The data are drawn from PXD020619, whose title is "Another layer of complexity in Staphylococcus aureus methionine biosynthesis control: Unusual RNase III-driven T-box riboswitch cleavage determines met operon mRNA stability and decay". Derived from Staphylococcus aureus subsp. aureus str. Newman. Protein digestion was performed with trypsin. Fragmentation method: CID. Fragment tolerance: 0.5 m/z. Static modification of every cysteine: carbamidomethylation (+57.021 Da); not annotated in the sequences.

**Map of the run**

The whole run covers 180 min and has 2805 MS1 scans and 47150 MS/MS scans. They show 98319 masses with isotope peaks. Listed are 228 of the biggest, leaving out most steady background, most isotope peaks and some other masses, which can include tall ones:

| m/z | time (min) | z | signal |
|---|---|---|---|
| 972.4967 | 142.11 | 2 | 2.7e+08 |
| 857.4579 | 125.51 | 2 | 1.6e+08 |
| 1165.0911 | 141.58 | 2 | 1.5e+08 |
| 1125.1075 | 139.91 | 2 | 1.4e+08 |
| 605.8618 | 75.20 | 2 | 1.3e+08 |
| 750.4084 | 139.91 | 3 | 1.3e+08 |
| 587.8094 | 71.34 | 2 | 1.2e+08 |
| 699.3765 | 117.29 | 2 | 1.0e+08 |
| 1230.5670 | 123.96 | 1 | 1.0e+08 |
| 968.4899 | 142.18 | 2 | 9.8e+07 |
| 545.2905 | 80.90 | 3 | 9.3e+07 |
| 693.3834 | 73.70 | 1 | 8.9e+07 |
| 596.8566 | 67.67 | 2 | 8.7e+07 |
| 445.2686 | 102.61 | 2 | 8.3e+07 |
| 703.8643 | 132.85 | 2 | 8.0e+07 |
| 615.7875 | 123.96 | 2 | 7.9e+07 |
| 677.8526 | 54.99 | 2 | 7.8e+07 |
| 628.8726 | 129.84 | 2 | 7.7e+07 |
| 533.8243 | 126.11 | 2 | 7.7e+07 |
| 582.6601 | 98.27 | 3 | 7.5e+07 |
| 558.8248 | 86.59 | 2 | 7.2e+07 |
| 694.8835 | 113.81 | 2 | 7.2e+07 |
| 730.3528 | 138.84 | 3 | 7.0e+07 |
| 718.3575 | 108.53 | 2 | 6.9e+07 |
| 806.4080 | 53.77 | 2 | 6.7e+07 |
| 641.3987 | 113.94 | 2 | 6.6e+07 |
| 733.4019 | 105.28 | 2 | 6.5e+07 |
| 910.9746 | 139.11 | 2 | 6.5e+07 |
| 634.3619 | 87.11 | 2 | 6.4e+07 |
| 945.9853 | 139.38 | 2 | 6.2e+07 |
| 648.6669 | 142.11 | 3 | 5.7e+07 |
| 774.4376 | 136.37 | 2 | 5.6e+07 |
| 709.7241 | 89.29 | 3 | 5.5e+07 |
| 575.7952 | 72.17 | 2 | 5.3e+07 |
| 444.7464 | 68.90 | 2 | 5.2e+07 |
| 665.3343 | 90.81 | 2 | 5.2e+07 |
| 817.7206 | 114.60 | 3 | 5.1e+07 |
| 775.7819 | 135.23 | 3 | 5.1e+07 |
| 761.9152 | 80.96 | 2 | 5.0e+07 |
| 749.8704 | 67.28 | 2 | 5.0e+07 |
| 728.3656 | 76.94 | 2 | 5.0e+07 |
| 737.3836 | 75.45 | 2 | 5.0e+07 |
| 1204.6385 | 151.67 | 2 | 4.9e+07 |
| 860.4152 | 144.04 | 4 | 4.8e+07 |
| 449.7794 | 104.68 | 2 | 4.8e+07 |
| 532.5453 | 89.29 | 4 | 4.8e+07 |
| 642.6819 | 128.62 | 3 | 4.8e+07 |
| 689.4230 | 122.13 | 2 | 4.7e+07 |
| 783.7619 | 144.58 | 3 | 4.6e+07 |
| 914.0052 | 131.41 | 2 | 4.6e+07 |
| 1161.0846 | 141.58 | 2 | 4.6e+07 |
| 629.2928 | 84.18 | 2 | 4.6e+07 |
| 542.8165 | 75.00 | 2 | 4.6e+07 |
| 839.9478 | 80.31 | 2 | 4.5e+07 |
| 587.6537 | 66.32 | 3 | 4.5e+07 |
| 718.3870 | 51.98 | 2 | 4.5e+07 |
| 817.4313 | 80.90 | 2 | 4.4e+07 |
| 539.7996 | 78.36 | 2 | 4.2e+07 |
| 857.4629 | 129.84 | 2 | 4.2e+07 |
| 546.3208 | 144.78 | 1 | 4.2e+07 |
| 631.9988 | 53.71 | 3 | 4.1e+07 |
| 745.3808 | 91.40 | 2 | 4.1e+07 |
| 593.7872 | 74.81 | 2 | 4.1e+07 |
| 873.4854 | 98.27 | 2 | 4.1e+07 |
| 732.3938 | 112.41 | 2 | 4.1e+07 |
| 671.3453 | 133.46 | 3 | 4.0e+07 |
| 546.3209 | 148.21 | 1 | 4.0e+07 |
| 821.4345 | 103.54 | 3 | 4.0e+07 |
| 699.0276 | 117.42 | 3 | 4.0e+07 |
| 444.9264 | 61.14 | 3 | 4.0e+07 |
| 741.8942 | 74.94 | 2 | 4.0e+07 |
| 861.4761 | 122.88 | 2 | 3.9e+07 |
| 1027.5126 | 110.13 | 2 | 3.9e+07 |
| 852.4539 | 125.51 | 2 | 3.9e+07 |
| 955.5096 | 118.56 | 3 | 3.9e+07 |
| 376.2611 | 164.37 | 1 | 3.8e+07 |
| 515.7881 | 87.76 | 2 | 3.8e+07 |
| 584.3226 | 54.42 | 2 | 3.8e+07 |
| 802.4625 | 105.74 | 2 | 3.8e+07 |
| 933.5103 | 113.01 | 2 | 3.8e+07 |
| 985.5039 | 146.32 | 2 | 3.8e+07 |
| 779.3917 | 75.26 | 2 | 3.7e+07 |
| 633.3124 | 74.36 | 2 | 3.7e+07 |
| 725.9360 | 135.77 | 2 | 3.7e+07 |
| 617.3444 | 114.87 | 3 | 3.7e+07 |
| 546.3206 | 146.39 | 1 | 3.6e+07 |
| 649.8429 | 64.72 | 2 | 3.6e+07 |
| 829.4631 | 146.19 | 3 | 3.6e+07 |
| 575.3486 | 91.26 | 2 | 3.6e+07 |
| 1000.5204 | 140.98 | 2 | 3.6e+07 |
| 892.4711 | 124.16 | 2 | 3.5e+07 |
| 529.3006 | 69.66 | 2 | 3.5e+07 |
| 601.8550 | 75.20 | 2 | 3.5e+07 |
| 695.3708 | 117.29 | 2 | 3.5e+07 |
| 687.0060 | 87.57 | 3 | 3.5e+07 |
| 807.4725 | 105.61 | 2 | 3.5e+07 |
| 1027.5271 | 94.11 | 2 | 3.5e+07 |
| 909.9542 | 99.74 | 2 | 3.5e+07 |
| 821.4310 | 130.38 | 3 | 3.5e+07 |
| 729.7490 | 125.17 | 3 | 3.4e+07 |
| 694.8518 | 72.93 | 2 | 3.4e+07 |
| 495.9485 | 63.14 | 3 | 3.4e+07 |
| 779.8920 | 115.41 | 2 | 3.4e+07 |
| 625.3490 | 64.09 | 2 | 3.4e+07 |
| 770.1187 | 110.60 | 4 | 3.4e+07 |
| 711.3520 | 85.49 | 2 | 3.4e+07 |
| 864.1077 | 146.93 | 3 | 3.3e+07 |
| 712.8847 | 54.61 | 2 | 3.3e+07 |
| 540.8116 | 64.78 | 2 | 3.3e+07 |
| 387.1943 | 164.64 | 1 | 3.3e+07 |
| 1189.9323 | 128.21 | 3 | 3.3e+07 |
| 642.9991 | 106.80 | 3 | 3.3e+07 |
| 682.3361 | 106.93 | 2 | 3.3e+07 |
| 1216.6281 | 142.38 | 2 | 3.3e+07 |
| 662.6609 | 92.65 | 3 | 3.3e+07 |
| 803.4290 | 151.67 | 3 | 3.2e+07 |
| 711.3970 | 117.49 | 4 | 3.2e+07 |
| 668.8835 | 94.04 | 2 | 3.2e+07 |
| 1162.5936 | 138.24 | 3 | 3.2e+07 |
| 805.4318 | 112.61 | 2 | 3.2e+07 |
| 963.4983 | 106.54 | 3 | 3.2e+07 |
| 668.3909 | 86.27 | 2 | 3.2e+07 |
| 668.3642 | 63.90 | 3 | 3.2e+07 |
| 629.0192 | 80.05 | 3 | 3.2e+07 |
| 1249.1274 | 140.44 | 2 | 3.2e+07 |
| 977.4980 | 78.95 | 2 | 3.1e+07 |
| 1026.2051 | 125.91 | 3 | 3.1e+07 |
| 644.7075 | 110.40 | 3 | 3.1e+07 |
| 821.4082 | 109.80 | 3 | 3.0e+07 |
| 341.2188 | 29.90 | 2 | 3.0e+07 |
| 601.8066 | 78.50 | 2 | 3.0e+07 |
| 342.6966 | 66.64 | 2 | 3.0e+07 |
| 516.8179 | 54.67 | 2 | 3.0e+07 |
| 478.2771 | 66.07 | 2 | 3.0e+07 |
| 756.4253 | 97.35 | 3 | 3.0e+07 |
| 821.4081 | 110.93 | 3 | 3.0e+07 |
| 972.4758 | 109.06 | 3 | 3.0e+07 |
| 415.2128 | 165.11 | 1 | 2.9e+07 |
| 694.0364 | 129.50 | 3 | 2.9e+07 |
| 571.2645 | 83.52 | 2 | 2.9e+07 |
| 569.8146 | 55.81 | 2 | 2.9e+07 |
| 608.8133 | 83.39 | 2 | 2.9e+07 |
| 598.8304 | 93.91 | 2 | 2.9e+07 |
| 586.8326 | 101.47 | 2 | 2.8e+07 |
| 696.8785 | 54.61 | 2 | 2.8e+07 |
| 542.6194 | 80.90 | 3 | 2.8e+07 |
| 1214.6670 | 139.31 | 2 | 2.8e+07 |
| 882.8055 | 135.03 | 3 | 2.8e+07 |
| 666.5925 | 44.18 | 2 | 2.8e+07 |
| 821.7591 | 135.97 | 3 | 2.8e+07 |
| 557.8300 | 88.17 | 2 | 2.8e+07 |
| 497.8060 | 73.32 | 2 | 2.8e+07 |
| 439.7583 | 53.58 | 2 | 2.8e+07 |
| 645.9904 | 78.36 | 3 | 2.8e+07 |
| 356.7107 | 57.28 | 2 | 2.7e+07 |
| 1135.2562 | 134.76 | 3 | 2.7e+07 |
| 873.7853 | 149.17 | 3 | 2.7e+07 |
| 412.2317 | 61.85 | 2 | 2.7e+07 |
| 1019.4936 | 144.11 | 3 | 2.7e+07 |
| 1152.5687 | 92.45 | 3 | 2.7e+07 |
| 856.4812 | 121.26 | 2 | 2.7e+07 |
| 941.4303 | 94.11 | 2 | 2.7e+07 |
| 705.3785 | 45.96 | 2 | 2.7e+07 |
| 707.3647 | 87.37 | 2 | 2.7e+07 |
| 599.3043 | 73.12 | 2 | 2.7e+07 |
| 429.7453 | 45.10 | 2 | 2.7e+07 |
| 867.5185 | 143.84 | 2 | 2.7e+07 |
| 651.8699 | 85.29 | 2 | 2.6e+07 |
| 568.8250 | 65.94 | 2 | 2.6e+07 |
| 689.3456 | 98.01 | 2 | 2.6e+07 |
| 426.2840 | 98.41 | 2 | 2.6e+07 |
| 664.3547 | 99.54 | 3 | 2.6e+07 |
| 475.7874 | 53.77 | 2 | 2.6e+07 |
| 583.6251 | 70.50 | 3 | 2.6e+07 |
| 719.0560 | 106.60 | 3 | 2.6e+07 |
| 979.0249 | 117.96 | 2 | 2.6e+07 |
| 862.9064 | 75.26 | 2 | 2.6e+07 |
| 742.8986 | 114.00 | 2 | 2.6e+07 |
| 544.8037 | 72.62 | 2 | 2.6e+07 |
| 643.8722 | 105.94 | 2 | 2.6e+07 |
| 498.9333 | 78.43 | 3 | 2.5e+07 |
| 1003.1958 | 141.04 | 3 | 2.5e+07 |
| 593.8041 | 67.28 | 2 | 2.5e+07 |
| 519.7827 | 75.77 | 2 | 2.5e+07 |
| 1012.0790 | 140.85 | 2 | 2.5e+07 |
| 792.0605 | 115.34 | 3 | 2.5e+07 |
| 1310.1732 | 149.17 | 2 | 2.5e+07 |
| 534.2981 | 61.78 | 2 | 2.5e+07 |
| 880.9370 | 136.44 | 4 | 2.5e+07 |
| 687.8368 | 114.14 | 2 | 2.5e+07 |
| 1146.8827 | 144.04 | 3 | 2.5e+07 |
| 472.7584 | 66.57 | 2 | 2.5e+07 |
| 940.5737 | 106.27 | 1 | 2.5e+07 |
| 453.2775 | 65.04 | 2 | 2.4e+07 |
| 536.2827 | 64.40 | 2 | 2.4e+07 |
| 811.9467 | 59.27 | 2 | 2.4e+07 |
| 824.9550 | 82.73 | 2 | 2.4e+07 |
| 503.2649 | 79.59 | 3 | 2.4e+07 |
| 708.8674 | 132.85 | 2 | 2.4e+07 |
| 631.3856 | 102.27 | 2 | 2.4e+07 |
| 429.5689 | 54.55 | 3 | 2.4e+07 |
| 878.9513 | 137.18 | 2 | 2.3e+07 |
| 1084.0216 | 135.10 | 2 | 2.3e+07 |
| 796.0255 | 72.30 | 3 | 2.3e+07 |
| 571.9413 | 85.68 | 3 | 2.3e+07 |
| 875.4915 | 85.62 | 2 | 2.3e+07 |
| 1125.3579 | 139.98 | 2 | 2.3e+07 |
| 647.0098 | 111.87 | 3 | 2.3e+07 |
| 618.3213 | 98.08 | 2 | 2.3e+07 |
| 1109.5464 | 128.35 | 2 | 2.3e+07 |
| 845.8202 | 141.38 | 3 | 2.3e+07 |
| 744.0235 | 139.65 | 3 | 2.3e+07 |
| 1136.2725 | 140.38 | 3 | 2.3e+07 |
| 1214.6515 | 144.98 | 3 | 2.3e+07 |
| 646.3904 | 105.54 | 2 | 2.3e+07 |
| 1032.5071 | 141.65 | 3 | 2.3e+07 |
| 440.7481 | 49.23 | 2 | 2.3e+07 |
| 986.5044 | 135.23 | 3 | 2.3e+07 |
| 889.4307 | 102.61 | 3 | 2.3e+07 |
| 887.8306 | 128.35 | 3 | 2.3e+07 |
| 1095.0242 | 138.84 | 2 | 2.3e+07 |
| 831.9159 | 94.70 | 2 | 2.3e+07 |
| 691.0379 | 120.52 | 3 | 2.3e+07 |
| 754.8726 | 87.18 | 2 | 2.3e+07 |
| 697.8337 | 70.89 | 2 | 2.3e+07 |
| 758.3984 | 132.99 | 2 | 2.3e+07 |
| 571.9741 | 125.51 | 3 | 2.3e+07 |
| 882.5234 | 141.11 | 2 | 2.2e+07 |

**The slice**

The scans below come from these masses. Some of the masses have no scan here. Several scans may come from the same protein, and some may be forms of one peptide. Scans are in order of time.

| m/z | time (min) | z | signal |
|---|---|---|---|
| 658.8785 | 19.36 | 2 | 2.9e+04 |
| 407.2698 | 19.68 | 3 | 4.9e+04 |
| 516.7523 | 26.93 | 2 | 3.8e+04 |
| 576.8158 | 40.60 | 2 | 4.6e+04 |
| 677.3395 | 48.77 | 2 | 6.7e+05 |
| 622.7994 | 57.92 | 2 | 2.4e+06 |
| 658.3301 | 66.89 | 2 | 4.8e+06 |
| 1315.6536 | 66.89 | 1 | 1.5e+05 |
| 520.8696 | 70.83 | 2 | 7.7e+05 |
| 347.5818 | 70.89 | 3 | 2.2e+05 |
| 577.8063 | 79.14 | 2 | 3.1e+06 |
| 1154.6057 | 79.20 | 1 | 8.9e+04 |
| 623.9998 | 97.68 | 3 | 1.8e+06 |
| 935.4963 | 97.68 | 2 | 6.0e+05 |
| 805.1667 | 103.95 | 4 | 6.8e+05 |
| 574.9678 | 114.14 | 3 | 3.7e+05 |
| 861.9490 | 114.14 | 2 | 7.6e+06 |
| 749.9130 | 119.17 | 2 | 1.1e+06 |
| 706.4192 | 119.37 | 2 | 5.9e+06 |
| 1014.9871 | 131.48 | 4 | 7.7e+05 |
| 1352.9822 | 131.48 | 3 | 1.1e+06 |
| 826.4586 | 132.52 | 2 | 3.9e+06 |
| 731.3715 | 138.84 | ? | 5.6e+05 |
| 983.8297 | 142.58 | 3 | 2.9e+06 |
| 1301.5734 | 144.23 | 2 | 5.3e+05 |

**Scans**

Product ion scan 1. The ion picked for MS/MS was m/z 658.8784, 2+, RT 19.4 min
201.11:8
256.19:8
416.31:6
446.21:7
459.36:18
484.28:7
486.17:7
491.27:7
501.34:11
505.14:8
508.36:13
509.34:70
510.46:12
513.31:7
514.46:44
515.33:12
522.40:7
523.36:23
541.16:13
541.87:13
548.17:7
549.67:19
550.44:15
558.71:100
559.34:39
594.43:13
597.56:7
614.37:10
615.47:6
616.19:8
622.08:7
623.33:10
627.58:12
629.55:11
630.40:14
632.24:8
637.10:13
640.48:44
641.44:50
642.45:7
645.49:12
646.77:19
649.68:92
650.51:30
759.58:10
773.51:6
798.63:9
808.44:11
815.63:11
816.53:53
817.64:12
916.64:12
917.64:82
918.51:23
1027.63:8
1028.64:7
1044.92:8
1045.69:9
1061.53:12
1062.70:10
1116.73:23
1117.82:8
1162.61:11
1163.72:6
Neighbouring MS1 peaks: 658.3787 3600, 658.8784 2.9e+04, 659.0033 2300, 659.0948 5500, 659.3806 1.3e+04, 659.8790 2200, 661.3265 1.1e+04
Rank 1: SIAQTGNK(+8.01)PGVTK(+8.01)
Posterior probability: 99%
Lower-ranked matches: none close
Peak annotations:
- y11++, 558.71
- parent-H2O++, 649.68
- y9, 917.64
- y5, 509.34
- y8, 816.53
- y10-H2O++, 514.46
- y11, 1116.73
- y9 isotope, 918.51
- y10++, 523.36
- y9++, 459.36
- b11, 1061.53
- y5 isotope, 510.46
- y6, 645.49
- y8 isotope, 817.64
- b8, 808.44
- b5, 501.34
- b12, 1162.61
- y7, 759.58
- b11 isotope, 1062.70
- y10, 1045.69
- y2, 256.19
- b2, 201.11
- y11 isotope, 1117.82
- y10-H2O, 1027.63
- y5-H2O, 491.27
- b5-NH3, 484.28
- b12 isotope, 1163.72

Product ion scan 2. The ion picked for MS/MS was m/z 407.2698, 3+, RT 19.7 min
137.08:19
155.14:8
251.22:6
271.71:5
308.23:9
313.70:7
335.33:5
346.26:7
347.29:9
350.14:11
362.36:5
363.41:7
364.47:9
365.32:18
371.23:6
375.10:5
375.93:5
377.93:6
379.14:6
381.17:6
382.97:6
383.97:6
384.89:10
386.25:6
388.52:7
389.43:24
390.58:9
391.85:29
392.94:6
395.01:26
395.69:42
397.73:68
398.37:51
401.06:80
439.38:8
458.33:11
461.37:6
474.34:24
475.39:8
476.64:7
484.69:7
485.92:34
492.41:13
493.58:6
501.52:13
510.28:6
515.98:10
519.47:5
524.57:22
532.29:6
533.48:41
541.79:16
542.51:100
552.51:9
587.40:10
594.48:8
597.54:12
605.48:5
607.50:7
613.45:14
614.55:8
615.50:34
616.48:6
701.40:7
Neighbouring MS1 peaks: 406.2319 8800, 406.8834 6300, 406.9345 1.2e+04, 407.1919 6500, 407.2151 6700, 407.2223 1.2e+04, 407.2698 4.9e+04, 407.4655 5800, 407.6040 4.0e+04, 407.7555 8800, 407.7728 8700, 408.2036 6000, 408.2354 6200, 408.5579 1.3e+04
Rank 1: K(+8.01)LNQINK(+8.01)PLK(+8.01)
Posterior probability: 99%
Lower-ranked matches: none close
Peak annotations:
- y9++, 542.51
- b9++, 533.48
- y8++, 485.92
- y5, 615.50
- b4-H2O, 474.34
- b9-H2O++, 524.57
- y3, 365.32
- b4, 492.41
- y4, 501.52
- b3-NH3 or y3-H2O, 347.29
- b3, 364.47
- y5++, 308.23
- y1, 155.14
- b3-H2O, 346.26
- y5 isotope, 616.48
- b5, 605.48

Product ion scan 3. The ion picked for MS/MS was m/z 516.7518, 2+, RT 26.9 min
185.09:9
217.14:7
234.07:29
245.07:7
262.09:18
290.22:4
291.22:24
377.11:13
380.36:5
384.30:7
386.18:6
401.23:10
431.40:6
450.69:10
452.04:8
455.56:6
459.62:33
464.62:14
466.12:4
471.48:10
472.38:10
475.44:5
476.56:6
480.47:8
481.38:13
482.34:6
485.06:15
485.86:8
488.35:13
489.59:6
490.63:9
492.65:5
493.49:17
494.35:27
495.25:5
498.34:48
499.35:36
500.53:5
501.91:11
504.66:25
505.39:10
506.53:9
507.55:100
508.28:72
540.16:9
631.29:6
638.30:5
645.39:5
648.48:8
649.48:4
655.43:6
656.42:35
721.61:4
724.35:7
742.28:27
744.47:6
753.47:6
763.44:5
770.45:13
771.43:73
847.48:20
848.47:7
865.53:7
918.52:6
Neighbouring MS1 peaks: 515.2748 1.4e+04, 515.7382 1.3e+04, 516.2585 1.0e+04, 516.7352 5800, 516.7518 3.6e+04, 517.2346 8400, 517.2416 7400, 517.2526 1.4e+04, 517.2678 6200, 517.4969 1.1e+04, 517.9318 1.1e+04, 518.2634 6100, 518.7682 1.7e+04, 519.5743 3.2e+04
Rank 1: NFDYSDK(+8.01)K(+8.01)
Posterior probability: 99%
Lower-ranked matches: none close
Peak annotations:
- parent-H2O++, 507.55
- y6, 771.43
- y5, 656.42
- y7++, 459.62
- a2, 234.07
- b6, 742.28
- y2, 291.22
- b2, 262.09
- b3, 377.11
- b4, 540.16
- b6-H2O, 724.35
- b2-NH3, 245.07
- y6-H2O, 753.47
- y6++, 386.18
- y7, 918.52
- y5-H2O, 638.30

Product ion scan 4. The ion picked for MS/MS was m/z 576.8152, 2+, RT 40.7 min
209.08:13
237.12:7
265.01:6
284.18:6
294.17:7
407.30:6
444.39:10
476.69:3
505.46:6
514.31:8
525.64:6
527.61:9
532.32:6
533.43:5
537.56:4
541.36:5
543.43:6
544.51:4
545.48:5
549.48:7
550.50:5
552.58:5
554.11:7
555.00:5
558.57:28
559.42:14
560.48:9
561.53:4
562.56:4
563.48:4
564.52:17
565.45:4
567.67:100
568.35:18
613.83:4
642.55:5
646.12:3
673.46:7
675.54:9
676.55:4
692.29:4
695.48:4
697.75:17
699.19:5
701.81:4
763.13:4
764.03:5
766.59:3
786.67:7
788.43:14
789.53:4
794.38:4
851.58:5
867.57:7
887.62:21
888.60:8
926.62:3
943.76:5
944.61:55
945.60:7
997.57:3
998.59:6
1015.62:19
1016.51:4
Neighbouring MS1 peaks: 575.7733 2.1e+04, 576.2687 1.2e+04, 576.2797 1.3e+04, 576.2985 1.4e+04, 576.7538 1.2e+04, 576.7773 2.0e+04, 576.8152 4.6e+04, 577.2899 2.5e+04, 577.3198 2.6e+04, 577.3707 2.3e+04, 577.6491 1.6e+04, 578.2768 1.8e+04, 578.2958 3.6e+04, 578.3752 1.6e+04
Rank 1: HAGTLTNVGFK(+8.01)
Posterior probability: 99%
Lower-ranked matches: none close
Peak annotations:
- parent-H2O++, 567.67
- y9, 944.61
- y8, 887.62
- y10, 1015.62
- b2, 209.08
- y8++, 444.39
- y8 isotope, 888.60
- y6, 673.46
- y9 isotope, 945.60
- b9, 851.58
- y10 isotope, 1016.51
- b7, 695.48
- y9-H2O, 926.62
- y10-H2O, 997.57

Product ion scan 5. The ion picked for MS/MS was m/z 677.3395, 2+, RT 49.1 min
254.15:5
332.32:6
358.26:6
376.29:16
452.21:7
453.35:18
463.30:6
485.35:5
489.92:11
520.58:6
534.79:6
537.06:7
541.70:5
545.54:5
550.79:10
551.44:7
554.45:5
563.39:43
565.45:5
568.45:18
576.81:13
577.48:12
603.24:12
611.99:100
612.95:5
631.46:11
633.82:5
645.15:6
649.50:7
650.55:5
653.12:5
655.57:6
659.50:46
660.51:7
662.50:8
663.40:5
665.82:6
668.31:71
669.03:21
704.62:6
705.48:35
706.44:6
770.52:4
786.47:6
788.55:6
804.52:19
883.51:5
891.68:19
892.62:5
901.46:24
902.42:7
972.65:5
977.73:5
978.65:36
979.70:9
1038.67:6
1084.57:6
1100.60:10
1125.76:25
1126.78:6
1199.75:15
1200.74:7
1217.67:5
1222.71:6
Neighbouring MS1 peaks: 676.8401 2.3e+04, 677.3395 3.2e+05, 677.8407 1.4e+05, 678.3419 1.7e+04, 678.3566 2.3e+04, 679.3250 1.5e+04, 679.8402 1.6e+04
Rank 1: MPFSSVHDAQVK(+8.01)
Posterior probability: 99%
Lower-ranked matches: none close
Peak annotations:
- y11++, 611.99
- parent-H2O++, 668.31
- y10++, 563.39
- y9, 978.65
- y6, 705.48
- y10, 1125.76
- b8, 901.46
- y7, 804.52
- y8, 891.68
- y5, 568.45
- y4, 453.35
- b3, 376.29
- b11, 1199.75
- b6-H2O, 631.46
- y9++, 489.92
- b10, 1100.60
- b10++, 550.79
- y9 isotope, 979.70
- b8 isotope, 902.42
- y5-NH3, 551.44
- b11 isotope, 1200.74
- b6, 649.50
- y11, 1222.71
- b3-H2O, 358.26
- y10 isotope, 1126.78
- b7, 786.47
- y6 isotope, 706.44
- b4, 463.30
- y8 isotope, 892.62
- b9, 972.65
- b8-H2O, 883.51

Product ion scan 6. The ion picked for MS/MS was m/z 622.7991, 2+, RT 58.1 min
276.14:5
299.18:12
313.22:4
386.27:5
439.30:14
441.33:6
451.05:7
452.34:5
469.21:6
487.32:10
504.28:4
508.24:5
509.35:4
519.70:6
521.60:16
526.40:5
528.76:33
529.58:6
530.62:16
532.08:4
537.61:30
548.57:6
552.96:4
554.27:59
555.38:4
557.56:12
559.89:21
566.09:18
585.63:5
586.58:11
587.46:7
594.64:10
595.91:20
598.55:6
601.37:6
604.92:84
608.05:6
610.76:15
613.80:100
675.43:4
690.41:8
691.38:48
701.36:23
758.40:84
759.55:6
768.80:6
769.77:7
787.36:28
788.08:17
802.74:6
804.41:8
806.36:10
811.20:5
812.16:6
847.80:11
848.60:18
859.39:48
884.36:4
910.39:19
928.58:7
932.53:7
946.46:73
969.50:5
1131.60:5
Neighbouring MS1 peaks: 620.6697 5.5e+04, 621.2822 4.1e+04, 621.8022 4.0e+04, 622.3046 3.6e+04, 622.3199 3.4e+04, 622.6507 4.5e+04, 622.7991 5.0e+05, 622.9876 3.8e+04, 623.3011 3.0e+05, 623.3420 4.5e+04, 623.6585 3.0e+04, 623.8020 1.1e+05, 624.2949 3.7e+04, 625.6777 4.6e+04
Rank 1: LGQSTGFDYTR
Posterior probability: 99%
Lower-ranked matches: none close
Peak annotations:
- parent-H2O++, 613.80
- y6, 758.40
- y8, 946.46
- y4, 554.27
- b7, 691.38
- y7, 859.39
- y9-H2O++, 528.76
- y9++, 537.61
- y5, 701.36
- y3, 439.30
- b3, 299.18
- b5, 487.32
- b8, 806.36
- y6 isotope, 759.55
- b5-H2O, 469.21
- b4, 386.27
- b6-H2O, 526.40
- y10, 1131.60
- b9, 969.50
- y2, 276.14
- y4 isotope, 555.38

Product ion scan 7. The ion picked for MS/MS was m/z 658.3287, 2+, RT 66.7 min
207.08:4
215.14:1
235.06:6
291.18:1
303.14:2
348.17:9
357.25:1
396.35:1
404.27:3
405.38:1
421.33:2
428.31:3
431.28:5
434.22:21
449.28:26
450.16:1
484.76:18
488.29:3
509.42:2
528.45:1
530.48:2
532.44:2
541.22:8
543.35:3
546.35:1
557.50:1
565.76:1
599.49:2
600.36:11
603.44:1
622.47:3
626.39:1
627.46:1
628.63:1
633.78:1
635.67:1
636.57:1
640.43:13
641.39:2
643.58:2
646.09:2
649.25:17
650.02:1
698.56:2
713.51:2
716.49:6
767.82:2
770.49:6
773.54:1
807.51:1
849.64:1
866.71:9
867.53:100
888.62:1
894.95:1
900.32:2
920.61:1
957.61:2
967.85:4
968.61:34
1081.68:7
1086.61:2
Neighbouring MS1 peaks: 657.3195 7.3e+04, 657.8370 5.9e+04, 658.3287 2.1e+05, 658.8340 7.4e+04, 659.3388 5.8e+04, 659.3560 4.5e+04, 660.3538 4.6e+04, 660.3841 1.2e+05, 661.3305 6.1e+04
Rank 1: AYITPGLGDAGDR(+10.01)
Posterior probability: 99%
Lower-ranked matches: none close
Peak annotations:
- y9, 867.53
- y10, 968.61
- b4, 449.28
- y9++, 434.22
- y10++, 484.76
- parent-H2O++, 649.25
- y6, 600.36
- b3, 348.17
- y11++, 541.22
- y11, 1081.68
- b2, 235.06
- y8, 770.49
- b7, 716.49
- b4-H2O, 431.28
- a2, 207.08
- y4, 428.31
- y5, 543.35
- a4, 421.33
- b7-H2O, 698.56
- b4 isotope, 450.16

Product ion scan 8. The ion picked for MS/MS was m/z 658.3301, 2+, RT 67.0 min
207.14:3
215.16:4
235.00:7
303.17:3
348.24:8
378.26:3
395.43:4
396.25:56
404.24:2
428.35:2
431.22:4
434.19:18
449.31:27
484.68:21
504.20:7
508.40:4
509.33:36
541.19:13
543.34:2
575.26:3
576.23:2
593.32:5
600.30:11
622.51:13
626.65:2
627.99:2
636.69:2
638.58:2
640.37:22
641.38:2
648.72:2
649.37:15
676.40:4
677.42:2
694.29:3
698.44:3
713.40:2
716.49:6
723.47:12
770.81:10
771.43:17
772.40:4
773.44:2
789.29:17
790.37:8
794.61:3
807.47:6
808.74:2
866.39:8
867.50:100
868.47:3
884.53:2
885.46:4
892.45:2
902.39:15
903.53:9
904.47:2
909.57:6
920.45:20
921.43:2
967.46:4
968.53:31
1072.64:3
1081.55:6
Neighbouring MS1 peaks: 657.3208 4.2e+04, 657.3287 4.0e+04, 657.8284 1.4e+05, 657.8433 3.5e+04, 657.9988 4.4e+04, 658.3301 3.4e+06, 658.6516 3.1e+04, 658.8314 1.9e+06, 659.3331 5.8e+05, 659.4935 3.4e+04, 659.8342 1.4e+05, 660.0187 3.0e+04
Same precursor as scan 7 and at about the same time. Recurring here: scan 7's y4, y5, y6, y9, y9++, y10, y10++ and y11.
Rank 1: AYITPGLGDAGDR(+10.01)
Posterior probability: 99%
Lower-ranked matches: none close
Peak annotations:
- y9, 867.50
- y10, 968.53
- b4, 449.31
- y10++, 484.68
- y9++, 434.19
- parent-H2O++, 649.37
- y6, 600.30
- b3, 348.24
- b7, 716.49
- y11, 1081.55
- b4-H2O, 431.22
- a2, 207.14
- b7-H2O, 698.44
- y9 isotope, 868.47
- y5, 543.34
- y7, 713.40
- y4, 428.35

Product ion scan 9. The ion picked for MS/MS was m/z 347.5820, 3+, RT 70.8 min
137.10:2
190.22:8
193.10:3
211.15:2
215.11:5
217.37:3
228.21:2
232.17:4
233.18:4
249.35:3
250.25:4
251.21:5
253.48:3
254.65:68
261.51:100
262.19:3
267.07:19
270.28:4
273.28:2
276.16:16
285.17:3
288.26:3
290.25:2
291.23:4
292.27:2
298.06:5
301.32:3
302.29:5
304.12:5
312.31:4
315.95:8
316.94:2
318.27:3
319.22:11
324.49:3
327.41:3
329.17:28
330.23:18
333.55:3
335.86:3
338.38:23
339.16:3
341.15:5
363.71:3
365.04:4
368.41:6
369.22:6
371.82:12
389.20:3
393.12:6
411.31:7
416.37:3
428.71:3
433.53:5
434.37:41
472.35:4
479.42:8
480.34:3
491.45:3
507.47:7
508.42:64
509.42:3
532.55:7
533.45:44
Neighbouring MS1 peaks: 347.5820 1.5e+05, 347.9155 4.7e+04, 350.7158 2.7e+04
Rank 1: K(+8.01)LAIVPILR(+10.01)
Posterior probability: 99%
Lower-ranked matches: none close
Peak annotations:
- y4++, 254.65
- y4, 508.42
- b5, 533.45
- b4, 434.37
- b5++, 267.07
- y3, 411.31
- b2, 250.25
- y4 isotope, 509.42

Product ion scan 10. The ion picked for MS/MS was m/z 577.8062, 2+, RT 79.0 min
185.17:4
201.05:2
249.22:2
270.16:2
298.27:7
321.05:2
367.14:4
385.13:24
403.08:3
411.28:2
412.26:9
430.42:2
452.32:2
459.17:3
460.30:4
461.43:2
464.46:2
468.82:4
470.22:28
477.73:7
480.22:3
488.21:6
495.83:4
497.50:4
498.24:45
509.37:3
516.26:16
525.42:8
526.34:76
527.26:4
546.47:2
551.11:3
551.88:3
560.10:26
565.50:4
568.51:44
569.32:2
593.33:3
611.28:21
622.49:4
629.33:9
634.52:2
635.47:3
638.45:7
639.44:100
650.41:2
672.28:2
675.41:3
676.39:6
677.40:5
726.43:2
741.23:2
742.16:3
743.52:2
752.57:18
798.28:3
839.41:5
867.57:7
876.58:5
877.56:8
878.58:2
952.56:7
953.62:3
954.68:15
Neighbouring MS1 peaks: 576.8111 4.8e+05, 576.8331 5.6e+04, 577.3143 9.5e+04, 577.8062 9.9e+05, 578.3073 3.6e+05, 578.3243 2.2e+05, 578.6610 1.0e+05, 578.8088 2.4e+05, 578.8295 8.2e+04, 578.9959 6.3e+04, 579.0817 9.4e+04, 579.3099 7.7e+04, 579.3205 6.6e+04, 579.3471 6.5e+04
Rank 1: EASDIINNLR(+10.01)
Posterior probability: 99%
Lower-ranked matches: none close
Peak annotations:
- y5, 639.44
- y4, 526.34
- b5-H2O, 498.24
- parent-H2O++, 568.51
- b4-H2O, 385.13
- b6-H2O, 611.28
- y6, 752.57
- b5, 516.26
- y8, 954.68
- y3, 412.26
- b6, 629.33
- y7, 867.57
- b9-H2O, 952.56
- y2, 298.27
- b8-H2O, 839.41
- y5-NH3, 622.49
- y4 isotope, 527.26
- y1, 185.17
- y4-NH3, 509.37
- b7, 743.52
- b3-H2O, 270.16

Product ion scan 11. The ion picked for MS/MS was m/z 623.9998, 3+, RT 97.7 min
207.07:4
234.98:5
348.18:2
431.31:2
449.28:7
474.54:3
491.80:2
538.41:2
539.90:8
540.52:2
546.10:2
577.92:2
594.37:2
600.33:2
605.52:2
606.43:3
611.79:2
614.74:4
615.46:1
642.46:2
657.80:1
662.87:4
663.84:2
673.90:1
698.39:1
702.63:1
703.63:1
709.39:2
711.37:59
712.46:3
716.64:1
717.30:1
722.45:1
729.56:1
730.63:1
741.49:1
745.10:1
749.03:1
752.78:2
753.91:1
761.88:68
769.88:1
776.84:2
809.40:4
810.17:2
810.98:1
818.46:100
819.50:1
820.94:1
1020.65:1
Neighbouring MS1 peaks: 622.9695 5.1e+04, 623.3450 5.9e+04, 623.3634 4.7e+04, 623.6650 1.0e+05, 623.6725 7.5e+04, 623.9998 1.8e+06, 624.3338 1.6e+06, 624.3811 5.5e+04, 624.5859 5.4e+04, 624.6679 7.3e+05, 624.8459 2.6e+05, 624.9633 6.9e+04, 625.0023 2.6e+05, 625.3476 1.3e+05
Relative to scan 8, the neutral mass is about 554.33 Da heavier. The peaks in common include that scan's b3 and b4. Moved by the same mass, divided by the ion's charge: scan 8's y9++ to 711.37 (y14++ here), y10++ to 761.88 (y15++ here).
Rank 1: AYITPGLGDAGDR(+10.01)LFGTK(+8.01)
Posterior probability: 90%
Lower-ranked matches: none close
Peak annotations:
- y16++, 818.46
- y15++, 761.88
- y14++, 711.37
- b4, 449.28
- b2, 234.98
- a2, 207.07
- y16-H2O++, 809.40
- y13++, 662.87
- y14+++, 474.54
- y9++, 491.80
- b3, 348.18
- y11++, 577.92

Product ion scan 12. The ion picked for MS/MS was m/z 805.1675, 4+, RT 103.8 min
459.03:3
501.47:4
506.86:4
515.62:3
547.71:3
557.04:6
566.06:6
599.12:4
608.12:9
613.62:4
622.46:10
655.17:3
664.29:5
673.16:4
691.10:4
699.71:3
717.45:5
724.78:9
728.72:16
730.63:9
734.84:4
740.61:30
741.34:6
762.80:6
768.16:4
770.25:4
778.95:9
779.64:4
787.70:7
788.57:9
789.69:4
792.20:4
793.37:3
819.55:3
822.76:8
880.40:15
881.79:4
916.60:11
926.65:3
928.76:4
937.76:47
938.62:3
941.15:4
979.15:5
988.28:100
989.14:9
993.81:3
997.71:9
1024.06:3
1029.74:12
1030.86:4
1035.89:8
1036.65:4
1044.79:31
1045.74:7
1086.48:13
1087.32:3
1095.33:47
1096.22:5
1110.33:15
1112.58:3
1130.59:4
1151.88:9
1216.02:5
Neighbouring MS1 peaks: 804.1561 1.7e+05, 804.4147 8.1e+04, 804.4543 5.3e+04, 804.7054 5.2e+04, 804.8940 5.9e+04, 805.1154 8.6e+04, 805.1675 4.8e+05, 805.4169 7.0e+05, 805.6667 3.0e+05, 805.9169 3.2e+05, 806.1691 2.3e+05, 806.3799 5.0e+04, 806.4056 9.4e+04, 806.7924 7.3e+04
Rank 1: MKDTQLAQITLTDDSTGAIANPIHLSTAYK
Posterior probability: 99%
Lower-ranked matches: none close
Peak annotations:
- y19++, 988.28
- y18++, 937.76
- y21++ or b21++, 1095.33
- y20++, 1044.79
- y14++, 728.72
- y17++, 880.40
- y9 or b9, 1029.74
- b8, 916.60
- b11++, 622.46
- y15++, 778.95
- b7, 788.57
- b13++ or y21+++, 730.63
- y22++, 1151.88
- y11++, 608.12
- y16++ or b15-H2O++, 822.76
- b6, 717.45
- b7 isotope, 789.69
- b10, 1130.59
- y7, 819.55

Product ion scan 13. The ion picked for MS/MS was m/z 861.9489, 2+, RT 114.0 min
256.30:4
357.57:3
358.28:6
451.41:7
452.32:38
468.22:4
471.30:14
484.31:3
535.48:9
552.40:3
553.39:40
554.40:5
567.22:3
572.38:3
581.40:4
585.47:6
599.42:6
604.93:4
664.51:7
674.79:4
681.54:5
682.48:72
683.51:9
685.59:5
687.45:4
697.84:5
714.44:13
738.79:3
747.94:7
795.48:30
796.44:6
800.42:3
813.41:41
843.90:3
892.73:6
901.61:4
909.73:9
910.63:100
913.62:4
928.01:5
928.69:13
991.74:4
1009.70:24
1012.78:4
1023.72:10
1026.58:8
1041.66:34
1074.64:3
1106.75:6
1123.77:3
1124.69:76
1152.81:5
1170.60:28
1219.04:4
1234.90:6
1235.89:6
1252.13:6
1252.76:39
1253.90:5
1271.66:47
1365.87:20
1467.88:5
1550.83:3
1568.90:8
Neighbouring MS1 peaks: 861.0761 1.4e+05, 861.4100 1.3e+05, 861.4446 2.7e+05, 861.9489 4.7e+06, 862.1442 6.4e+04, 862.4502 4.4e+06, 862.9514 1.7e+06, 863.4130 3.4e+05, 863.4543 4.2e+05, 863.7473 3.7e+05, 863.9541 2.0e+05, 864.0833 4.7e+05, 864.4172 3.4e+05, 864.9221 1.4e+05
Rank 1: DLELQDVDIETPVTK(+8.01)
Posterior probability: 99%
Lower-ranked matches: none close
Peak annotations:
- y8, 910.63
- y10, 1124.69
- y6, 682.48
- b11, 1271.66
- b7, 813.41
- y5, 553.39
- y11, 1252.76
- y4, 452.32
- b9, 1041.66
- y7, 795.48
- b10, 1170.60
- y9, 1009.70
- y12, 1365.87
- b4, 471.30
- b8, 928.69
- b6, 714.44
- b9-H2O, 1023.72
- y5-H2O, 535.48
- b14, 1568.90
- y13++, 747.94
- y6-H2O, 664.51
- y10-H2O, 1106.75
- b3, 358.28
- b5, 599.42
- y5 isotope, 554.40
- b13, 1467.88
- y11 isotope, 1253.90
- y2, 256.30
- b5-H2O, 581.40
- y9-H2O, 991.74
- b14-H2O, 1550.83

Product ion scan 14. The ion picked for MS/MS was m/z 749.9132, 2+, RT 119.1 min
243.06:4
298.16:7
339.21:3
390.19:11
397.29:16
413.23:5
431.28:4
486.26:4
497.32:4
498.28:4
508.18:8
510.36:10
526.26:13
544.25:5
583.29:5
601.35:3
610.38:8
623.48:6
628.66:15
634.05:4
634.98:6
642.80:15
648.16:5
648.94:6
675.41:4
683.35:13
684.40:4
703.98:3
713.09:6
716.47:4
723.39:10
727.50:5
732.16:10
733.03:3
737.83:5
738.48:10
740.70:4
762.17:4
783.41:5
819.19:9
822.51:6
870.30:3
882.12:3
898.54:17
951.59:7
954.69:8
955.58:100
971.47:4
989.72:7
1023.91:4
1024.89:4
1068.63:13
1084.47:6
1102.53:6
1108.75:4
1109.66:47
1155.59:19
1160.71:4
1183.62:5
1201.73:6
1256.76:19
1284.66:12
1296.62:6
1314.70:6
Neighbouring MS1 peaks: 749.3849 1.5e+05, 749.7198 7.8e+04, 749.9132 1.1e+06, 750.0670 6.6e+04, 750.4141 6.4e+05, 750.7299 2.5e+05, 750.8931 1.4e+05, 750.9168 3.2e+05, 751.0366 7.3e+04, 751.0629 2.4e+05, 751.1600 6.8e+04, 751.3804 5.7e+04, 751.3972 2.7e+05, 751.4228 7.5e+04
Rank 1: TLESIGCDLLVIR(+10.01)
Posterior probability: 99%
Lower-ranked matches: none close
Peak annotations:
- y8, 955.58
- y10, 1155.59
- y7, 898.54
- y3, 397.29
- y11++, 642.80
- b5-H2O, 526.26
- y9, 1068.63
- y11, 1284.66
- y6, 738.48
- y4, 510.36
- y2, 298.16
- b10, 1102.53
- b10-H2O, 1084.47
- b12-H2O, 1296.62
- y5, 623.48
- b11, 1201.73
- b12, 1314.70
- b4-H2O, 413.23
- b11-H2O, 1183.62
- b6-H2O, 583.29
- b5, 544.25
- b9-H2O, 971.47
- b4, 431.28
- b6, 601.35

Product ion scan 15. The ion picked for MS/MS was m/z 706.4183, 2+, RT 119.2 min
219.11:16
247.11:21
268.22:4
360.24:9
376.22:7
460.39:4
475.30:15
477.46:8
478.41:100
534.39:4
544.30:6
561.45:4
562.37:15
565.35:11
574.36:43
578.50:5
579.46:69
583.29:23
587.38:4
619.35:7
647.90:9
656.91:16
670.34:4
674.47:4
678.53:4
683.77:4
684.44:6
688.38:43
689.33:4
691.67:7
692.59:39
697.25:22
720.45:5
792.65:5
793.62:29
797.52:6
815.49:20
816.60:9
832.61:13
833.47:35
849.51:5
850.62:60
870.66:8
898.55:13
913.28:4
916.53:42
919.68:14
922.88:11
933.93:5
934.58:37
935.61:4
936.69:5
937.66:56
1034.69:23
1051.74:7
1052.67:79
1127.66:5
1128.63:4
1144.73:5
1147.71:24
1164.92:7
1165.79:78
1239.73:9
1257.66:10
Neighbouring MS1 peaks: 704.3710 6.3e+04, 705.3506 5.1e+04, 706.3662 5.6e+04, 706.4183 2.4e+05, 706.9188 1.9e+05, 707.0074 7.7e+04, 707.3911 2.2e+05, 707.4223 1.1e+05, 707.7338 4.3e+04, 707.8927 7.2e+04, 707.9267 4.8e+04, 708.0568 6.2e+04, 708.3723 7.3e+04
Rank 1: VFLDSGTLTPLLK(+8.01)
Posterior probability: 99%
Lower-ranked matches: none close
Peak annotations:
- y4, 478.41
- y10, 1052.67
- y11, 1165.79
- y5, 579.46
- y8, 850.62
- y9, 937.66
- b9-H2O, 916.53
- y6, 692.59
- b9, 934.58
- b8, 833.47
- y7, 793.62
- y11-H2O, 1147.71
- y10-H2O, 1034.69
- y11++, 583.29
- parent-H2O++, 697.25
- b2, 247.11
- b8-H2O, 815.49
- y12++, 656.91
- a2, 219.11
- b4, 475.30
- b5, 562.37
- y9-H2O, 919.68
- y8-H2O, 832.61
- b12, 1257.66
- y12-H2O++, 647.90
- b12-H2O, 1239.73
- b8-H2O isotope, 816.60
- b3, 360.24
- b6, 619.35
- b5-H2O, 544.30
- b11, 1144.73
- b11-NH3, 1127.66
- b7, 720.45
- y2, 268.22
- y6-H2O, 674.47
- b11-NH3 isotope, 1128.63
- a5, 534.39
- y5-H2O, 561.45
- b9 isotope, 935.61

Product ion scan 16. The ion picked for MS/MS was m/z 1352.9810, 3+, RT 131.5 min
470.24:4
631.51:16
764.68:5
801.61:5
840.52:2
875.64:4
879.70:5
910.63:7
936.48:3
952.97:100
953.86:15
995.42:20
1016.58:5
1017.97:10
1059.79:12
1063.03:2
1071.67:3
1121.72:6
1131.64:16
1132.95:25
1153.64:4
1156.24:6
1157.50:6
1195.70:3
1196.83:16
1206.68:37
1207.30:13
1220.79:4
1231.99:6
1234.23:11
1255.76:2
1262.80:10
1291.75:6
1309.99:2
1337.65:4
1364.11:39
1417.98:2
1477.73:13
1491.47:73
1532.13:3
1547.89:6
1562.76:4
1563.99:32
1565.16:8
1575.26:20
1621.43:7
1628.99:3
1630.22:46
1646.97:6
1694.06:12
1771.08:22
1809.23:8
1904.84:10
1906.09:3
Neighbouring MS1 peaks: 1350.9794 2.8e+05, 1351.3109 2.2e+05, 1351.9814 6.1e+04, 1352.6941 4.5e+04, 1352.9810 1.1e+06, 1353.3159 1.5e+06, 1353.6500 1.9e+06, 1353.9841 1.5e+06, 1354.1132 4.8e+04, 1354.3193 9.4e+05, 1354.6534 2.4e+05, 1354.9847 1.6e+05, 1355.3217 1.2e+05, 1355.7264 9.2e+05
Rank 1: ESNGQVNAYNPSGASGLFQTMPGWGPTNTVDQQINAAVK(+8.01)
Posterior probability: 90%
Lower-ranked matches: none close
Peak annotations:
- y15, 1563.99
- y21++, 1132.95
- y34++, 1771.08
- b12++, 631.51
- y20-H2O++, 1059.79
- b19-NH3, 1904.84
- y23++, 1262.80
- y19++, 1017.97
- y15 isotope, 1565.16
- b17, 1646.97
- y30++, 1547.89
- b11-NH3, 1157.50
- y8, 879.70
- y16++, 875.64
- b30++, 1532.13

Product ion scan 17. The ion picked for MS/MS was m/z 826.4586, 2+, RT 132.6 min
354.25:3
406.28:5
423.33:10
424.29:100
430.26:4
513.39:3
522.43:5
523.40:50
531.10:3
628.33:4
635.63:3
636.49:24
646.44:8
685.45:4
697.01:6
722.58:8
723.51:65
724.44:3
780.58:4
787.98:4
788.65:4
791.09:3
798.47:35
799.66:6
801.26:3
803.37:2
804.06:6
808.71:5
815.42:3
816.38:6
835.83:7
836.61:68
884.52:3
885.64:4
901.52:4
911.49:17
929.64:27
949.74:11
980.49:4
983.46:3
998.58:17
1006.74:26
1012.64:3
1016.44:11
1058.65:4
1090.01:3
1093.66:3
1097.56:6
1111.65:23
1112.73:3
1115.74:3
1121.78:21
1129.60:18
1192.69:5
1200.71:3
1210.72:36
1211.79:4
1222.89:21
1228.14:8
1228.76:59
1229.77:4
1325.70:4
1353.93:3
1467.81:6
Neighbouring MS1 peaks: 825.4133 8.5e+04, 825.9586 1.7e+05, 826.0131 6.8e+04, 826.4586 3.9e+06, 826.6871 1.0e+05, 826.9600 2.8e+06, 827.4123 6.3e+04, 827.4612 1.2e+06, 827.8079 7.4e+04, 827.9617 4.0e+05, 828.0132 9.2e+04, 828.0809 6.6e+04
Rank 1: AGLGMTDGILSLVPAAR(+10.01)
Posterior probability: 99%
Lower-ranked matches: none close
Peak annotations:
- y4, 424.29
- y8, 836.61
- y7, 723.51
- b13, 1228.76
- y5, 523.40
- b13-H2O, 1210.72
- b9-H2O, 798.47
- b10, 929.64
- y10, 1006.74
- y6, 636.49
- b12-H2O, 1111.65
- y11, 1121.78
- y12, 1222.89
- b12, 1129.60
- b10-H2O, 911.49
- b11-H2O, 998.58
- b11, 1016.44
- y9, 949.74
- b7, 646.44
- b16, 1467.81
- b9, 816.38
- b9-H2O isotope, 799.66
- y4-H2O, 406.28
- b13 isotope, 1229.77
- b5, 430.26
- a10, 901.52
- b14, 1325.70
- b8-H2O, 685.45
- b7-H2O, 628.33
- b13-H2O isotope, 1211.79
- y16++, 791.09
- a13, 1200.71
- y7 isotope, 724.44
- y13, 1353.93
- b12-H2O isotope, 1112.73
- b6-H2O, 513.39

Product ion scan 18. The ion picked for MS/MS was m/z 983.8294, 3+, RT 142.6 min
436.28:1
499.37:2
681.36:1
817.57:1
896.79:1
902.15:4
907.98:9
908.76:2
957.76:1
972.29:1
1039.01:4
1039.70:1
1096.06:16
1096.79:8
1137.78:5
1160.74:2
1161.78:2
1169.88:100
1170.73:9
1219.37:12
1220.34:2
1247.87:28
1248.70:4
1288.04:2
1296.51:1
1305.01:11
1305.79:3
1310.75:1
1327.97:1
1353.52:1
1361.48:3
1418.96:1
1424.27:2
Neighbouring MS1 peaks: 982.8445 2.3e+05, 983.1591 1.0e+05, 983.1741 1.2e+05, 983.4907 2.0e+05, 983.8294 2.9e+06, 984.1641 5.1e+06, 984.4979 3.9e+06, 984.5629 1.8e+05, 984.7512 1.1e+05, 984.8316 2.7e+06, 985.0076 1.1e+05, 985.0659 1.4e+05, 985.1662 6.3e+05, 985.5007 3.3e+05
Rank 1: IDLNGVFNDNVDATTSK(+8.01)PFFLEFMAK(+8.01)
Posterior probability: 90%
Lower-ranked matches: none close
Peak annotations:
- y20++, 1169.88
- y22++, 1247.87
- y19++, 1096.06
- y21++, 1219.37
- y23++, 1305.01
- y24+++, 907.98
- y9, 1137.78
- y18++, 1039.01
- y24++, 1361.48

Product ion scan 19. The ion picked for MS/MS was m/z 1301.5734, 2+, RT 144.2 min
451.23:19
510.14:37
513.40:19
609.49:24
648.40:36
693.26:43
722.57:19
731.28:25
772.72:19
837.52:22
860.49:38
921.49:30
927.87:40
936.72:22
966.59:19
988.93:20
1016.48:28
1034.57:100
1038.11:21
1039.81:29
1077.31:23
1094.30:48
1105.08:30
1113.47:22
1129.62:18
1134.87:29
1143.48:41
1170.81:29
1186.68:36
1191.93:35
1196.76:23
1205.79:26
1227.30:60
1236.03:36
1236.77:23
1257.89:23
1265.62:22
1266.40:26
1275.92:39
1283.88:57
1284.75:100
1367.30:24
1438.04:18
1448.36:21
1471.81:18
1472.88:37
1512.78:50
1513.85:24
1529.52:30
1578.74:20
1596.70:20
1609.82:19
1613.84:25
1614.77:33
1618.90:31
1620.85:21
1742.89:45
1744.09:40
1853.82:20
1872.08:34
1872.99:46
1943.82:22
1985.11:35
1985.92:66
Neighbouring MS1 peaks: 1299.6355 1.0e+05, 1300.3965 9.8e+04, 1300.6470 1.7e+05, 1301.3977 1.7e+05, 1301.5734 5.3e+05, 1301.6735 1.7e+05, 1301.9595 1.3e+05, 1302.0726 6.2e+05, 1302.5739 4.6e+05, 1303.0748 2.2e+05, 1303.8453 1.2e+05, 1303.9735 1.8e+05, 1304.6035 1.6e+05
Rank 1: IGNYCFDIFK(+8.01)DMTEELANDANN
Posterior probability: 80%
Lower-ranked matches: something unlisted (20%)
Peak annotations:
- b12, 1512.78
- b15 isotope, 1872.99
- b14, 1742.89
- b19++, 1143.48
- b14 isotope, 1744.09
- y8, 860.49
- y13, 1472.88
- b16, 1985.11
- b15, 1872.08
- b13, 1613.84
- y7, 731.28
- b12 isotope, 1513.85
- b9-NH3, 1113.47
- b15++, 936.72
- b13-NH3, 1596.70
- b15-H2O, 1853.82
- b8-NH3, 966.59

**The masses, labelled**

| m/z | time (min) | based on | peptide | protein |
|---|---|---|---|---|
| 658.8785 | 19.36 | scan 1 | SIAQTGNK(+8.01)PGVTK(+8.01) | Ribosome biogenesis GTPase A (A0A0H3KCE7) |
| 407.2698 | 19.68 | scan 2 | K(+8.01)LNQINK(+8.01)PLK(+8.01) | Metallo-beta-lactamase superfamily protein (A0A0H3KGQ4) |
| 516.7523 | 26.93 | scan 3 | NFDYSDK(+8.01)K(+8.01) | a variant or close relative of sarZ |
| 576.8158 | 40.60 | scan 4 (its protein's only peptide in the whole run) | HAGTLTNVGFK(+8.01) | Acetyltransferase, GNAT family protein (A0A0H3KIW4) (rests on one peptide) |
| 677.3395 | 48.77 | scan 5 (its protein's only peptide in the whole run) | MPFSSVHDAQVK(+8.01) | Uncharacterized protein (A0A0H3KIR9) (rests on one peptide) |
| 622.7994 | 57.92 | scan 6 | LGQSTGFDYTR | homocysteine desulfhydrase (A0A0H3KEB2) |
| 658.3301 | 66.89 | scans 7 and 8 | AYITPGLGDAGDR(+10.01) | upp |
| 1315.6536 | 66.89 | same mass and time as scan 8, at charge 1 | AYITPGLGDAGDR(+10.01) | upp |
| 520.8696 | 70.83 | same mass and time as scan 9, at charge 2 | K(+8.01)LAIVPILR(+10.01) | upp |
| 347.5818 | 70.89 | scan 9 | K(+8.01)LAIVPILR(+10.01) | upp |
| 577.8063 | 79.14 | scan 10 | EASDIINNLR(+10.01) | sarZ |
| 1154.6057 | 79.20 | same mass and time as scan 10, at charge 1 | EASDIINNLR(+10.01) | sarZ |
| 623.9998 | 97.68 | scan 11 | AYITPGLGDAGDR(+10.01)LFGTK(+8.01) | upp |
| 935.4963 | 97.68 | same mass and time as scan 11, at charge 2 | AYITPGLGDAGDR(+10.01)LFGTK(+8.01) | upp |
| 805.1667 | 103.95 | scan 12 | MKDTQLAQITLTDDSTGAIANPIHLSTAYK | homocysteine desulfhydrase (A0A0H3KEB2) |
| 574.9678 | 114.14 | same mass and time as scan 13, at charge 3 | DLELQDVDIETPVTK(+8.01) | upp |
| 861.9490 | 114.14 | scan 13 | DLELQDVDIETPVTK(+8.01) | upp |
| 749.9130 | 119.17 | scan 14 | TLESIGCDLLVIR(+10.01) | pyrB |
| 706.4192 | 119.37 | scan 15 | VFLDSGTLTPLLK(+8.01) | sarZ |
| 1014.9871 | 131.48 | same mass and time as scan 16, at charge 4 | ESNGQVNAYNPSGASGLFQTMPGWGPTNTVDQQINAAVK(+8.01) | isaA |
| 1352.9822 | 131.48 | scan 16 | ESNGQVNAYNPSGASGLFQTMPGWGPTNTVDQQINAAVK(+8.01) | isaA |
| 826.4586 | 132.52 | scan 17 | AGLGMTDGILSLVPAAR(+10.01) | upp |
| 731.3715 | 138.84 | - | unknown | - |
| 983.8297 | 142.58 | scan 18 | IDLNGVFNDNVDATTSK(+8.01)PFFLEFMAK(+8.01) | Haloacid dehalogenase-like hydrolase (A0A0H3K7X2) |
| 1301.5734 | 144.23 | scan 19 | IGNYCFDIFK(+8.01)DMTEELANDANN (uncertain) | Ribosome biogenesis GTPase A (A0A0H3KCE7), if the peptide is right |

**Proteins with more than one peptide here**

- Scans 3, 10 and 15: 3 peptides of HTH-type transcriptional regulator SarZ (sarZ, Q99RP3) or of its close relatives.
- Scans 6 and 12: 2 peptides of homocysteine desulfhydrase (NWMN_0351, A0A0H3KEB2). These scans cover residues 1-30 and 34-44 of its 367 residues.
- Scans 7, 8, 9, 11, 13 and 17: 5 peptides of Uracil phosphoribosyltransferase (upp, A6QIV6). These scans cover residues 47-61, 71-96 and 192-209 of its 209 residues.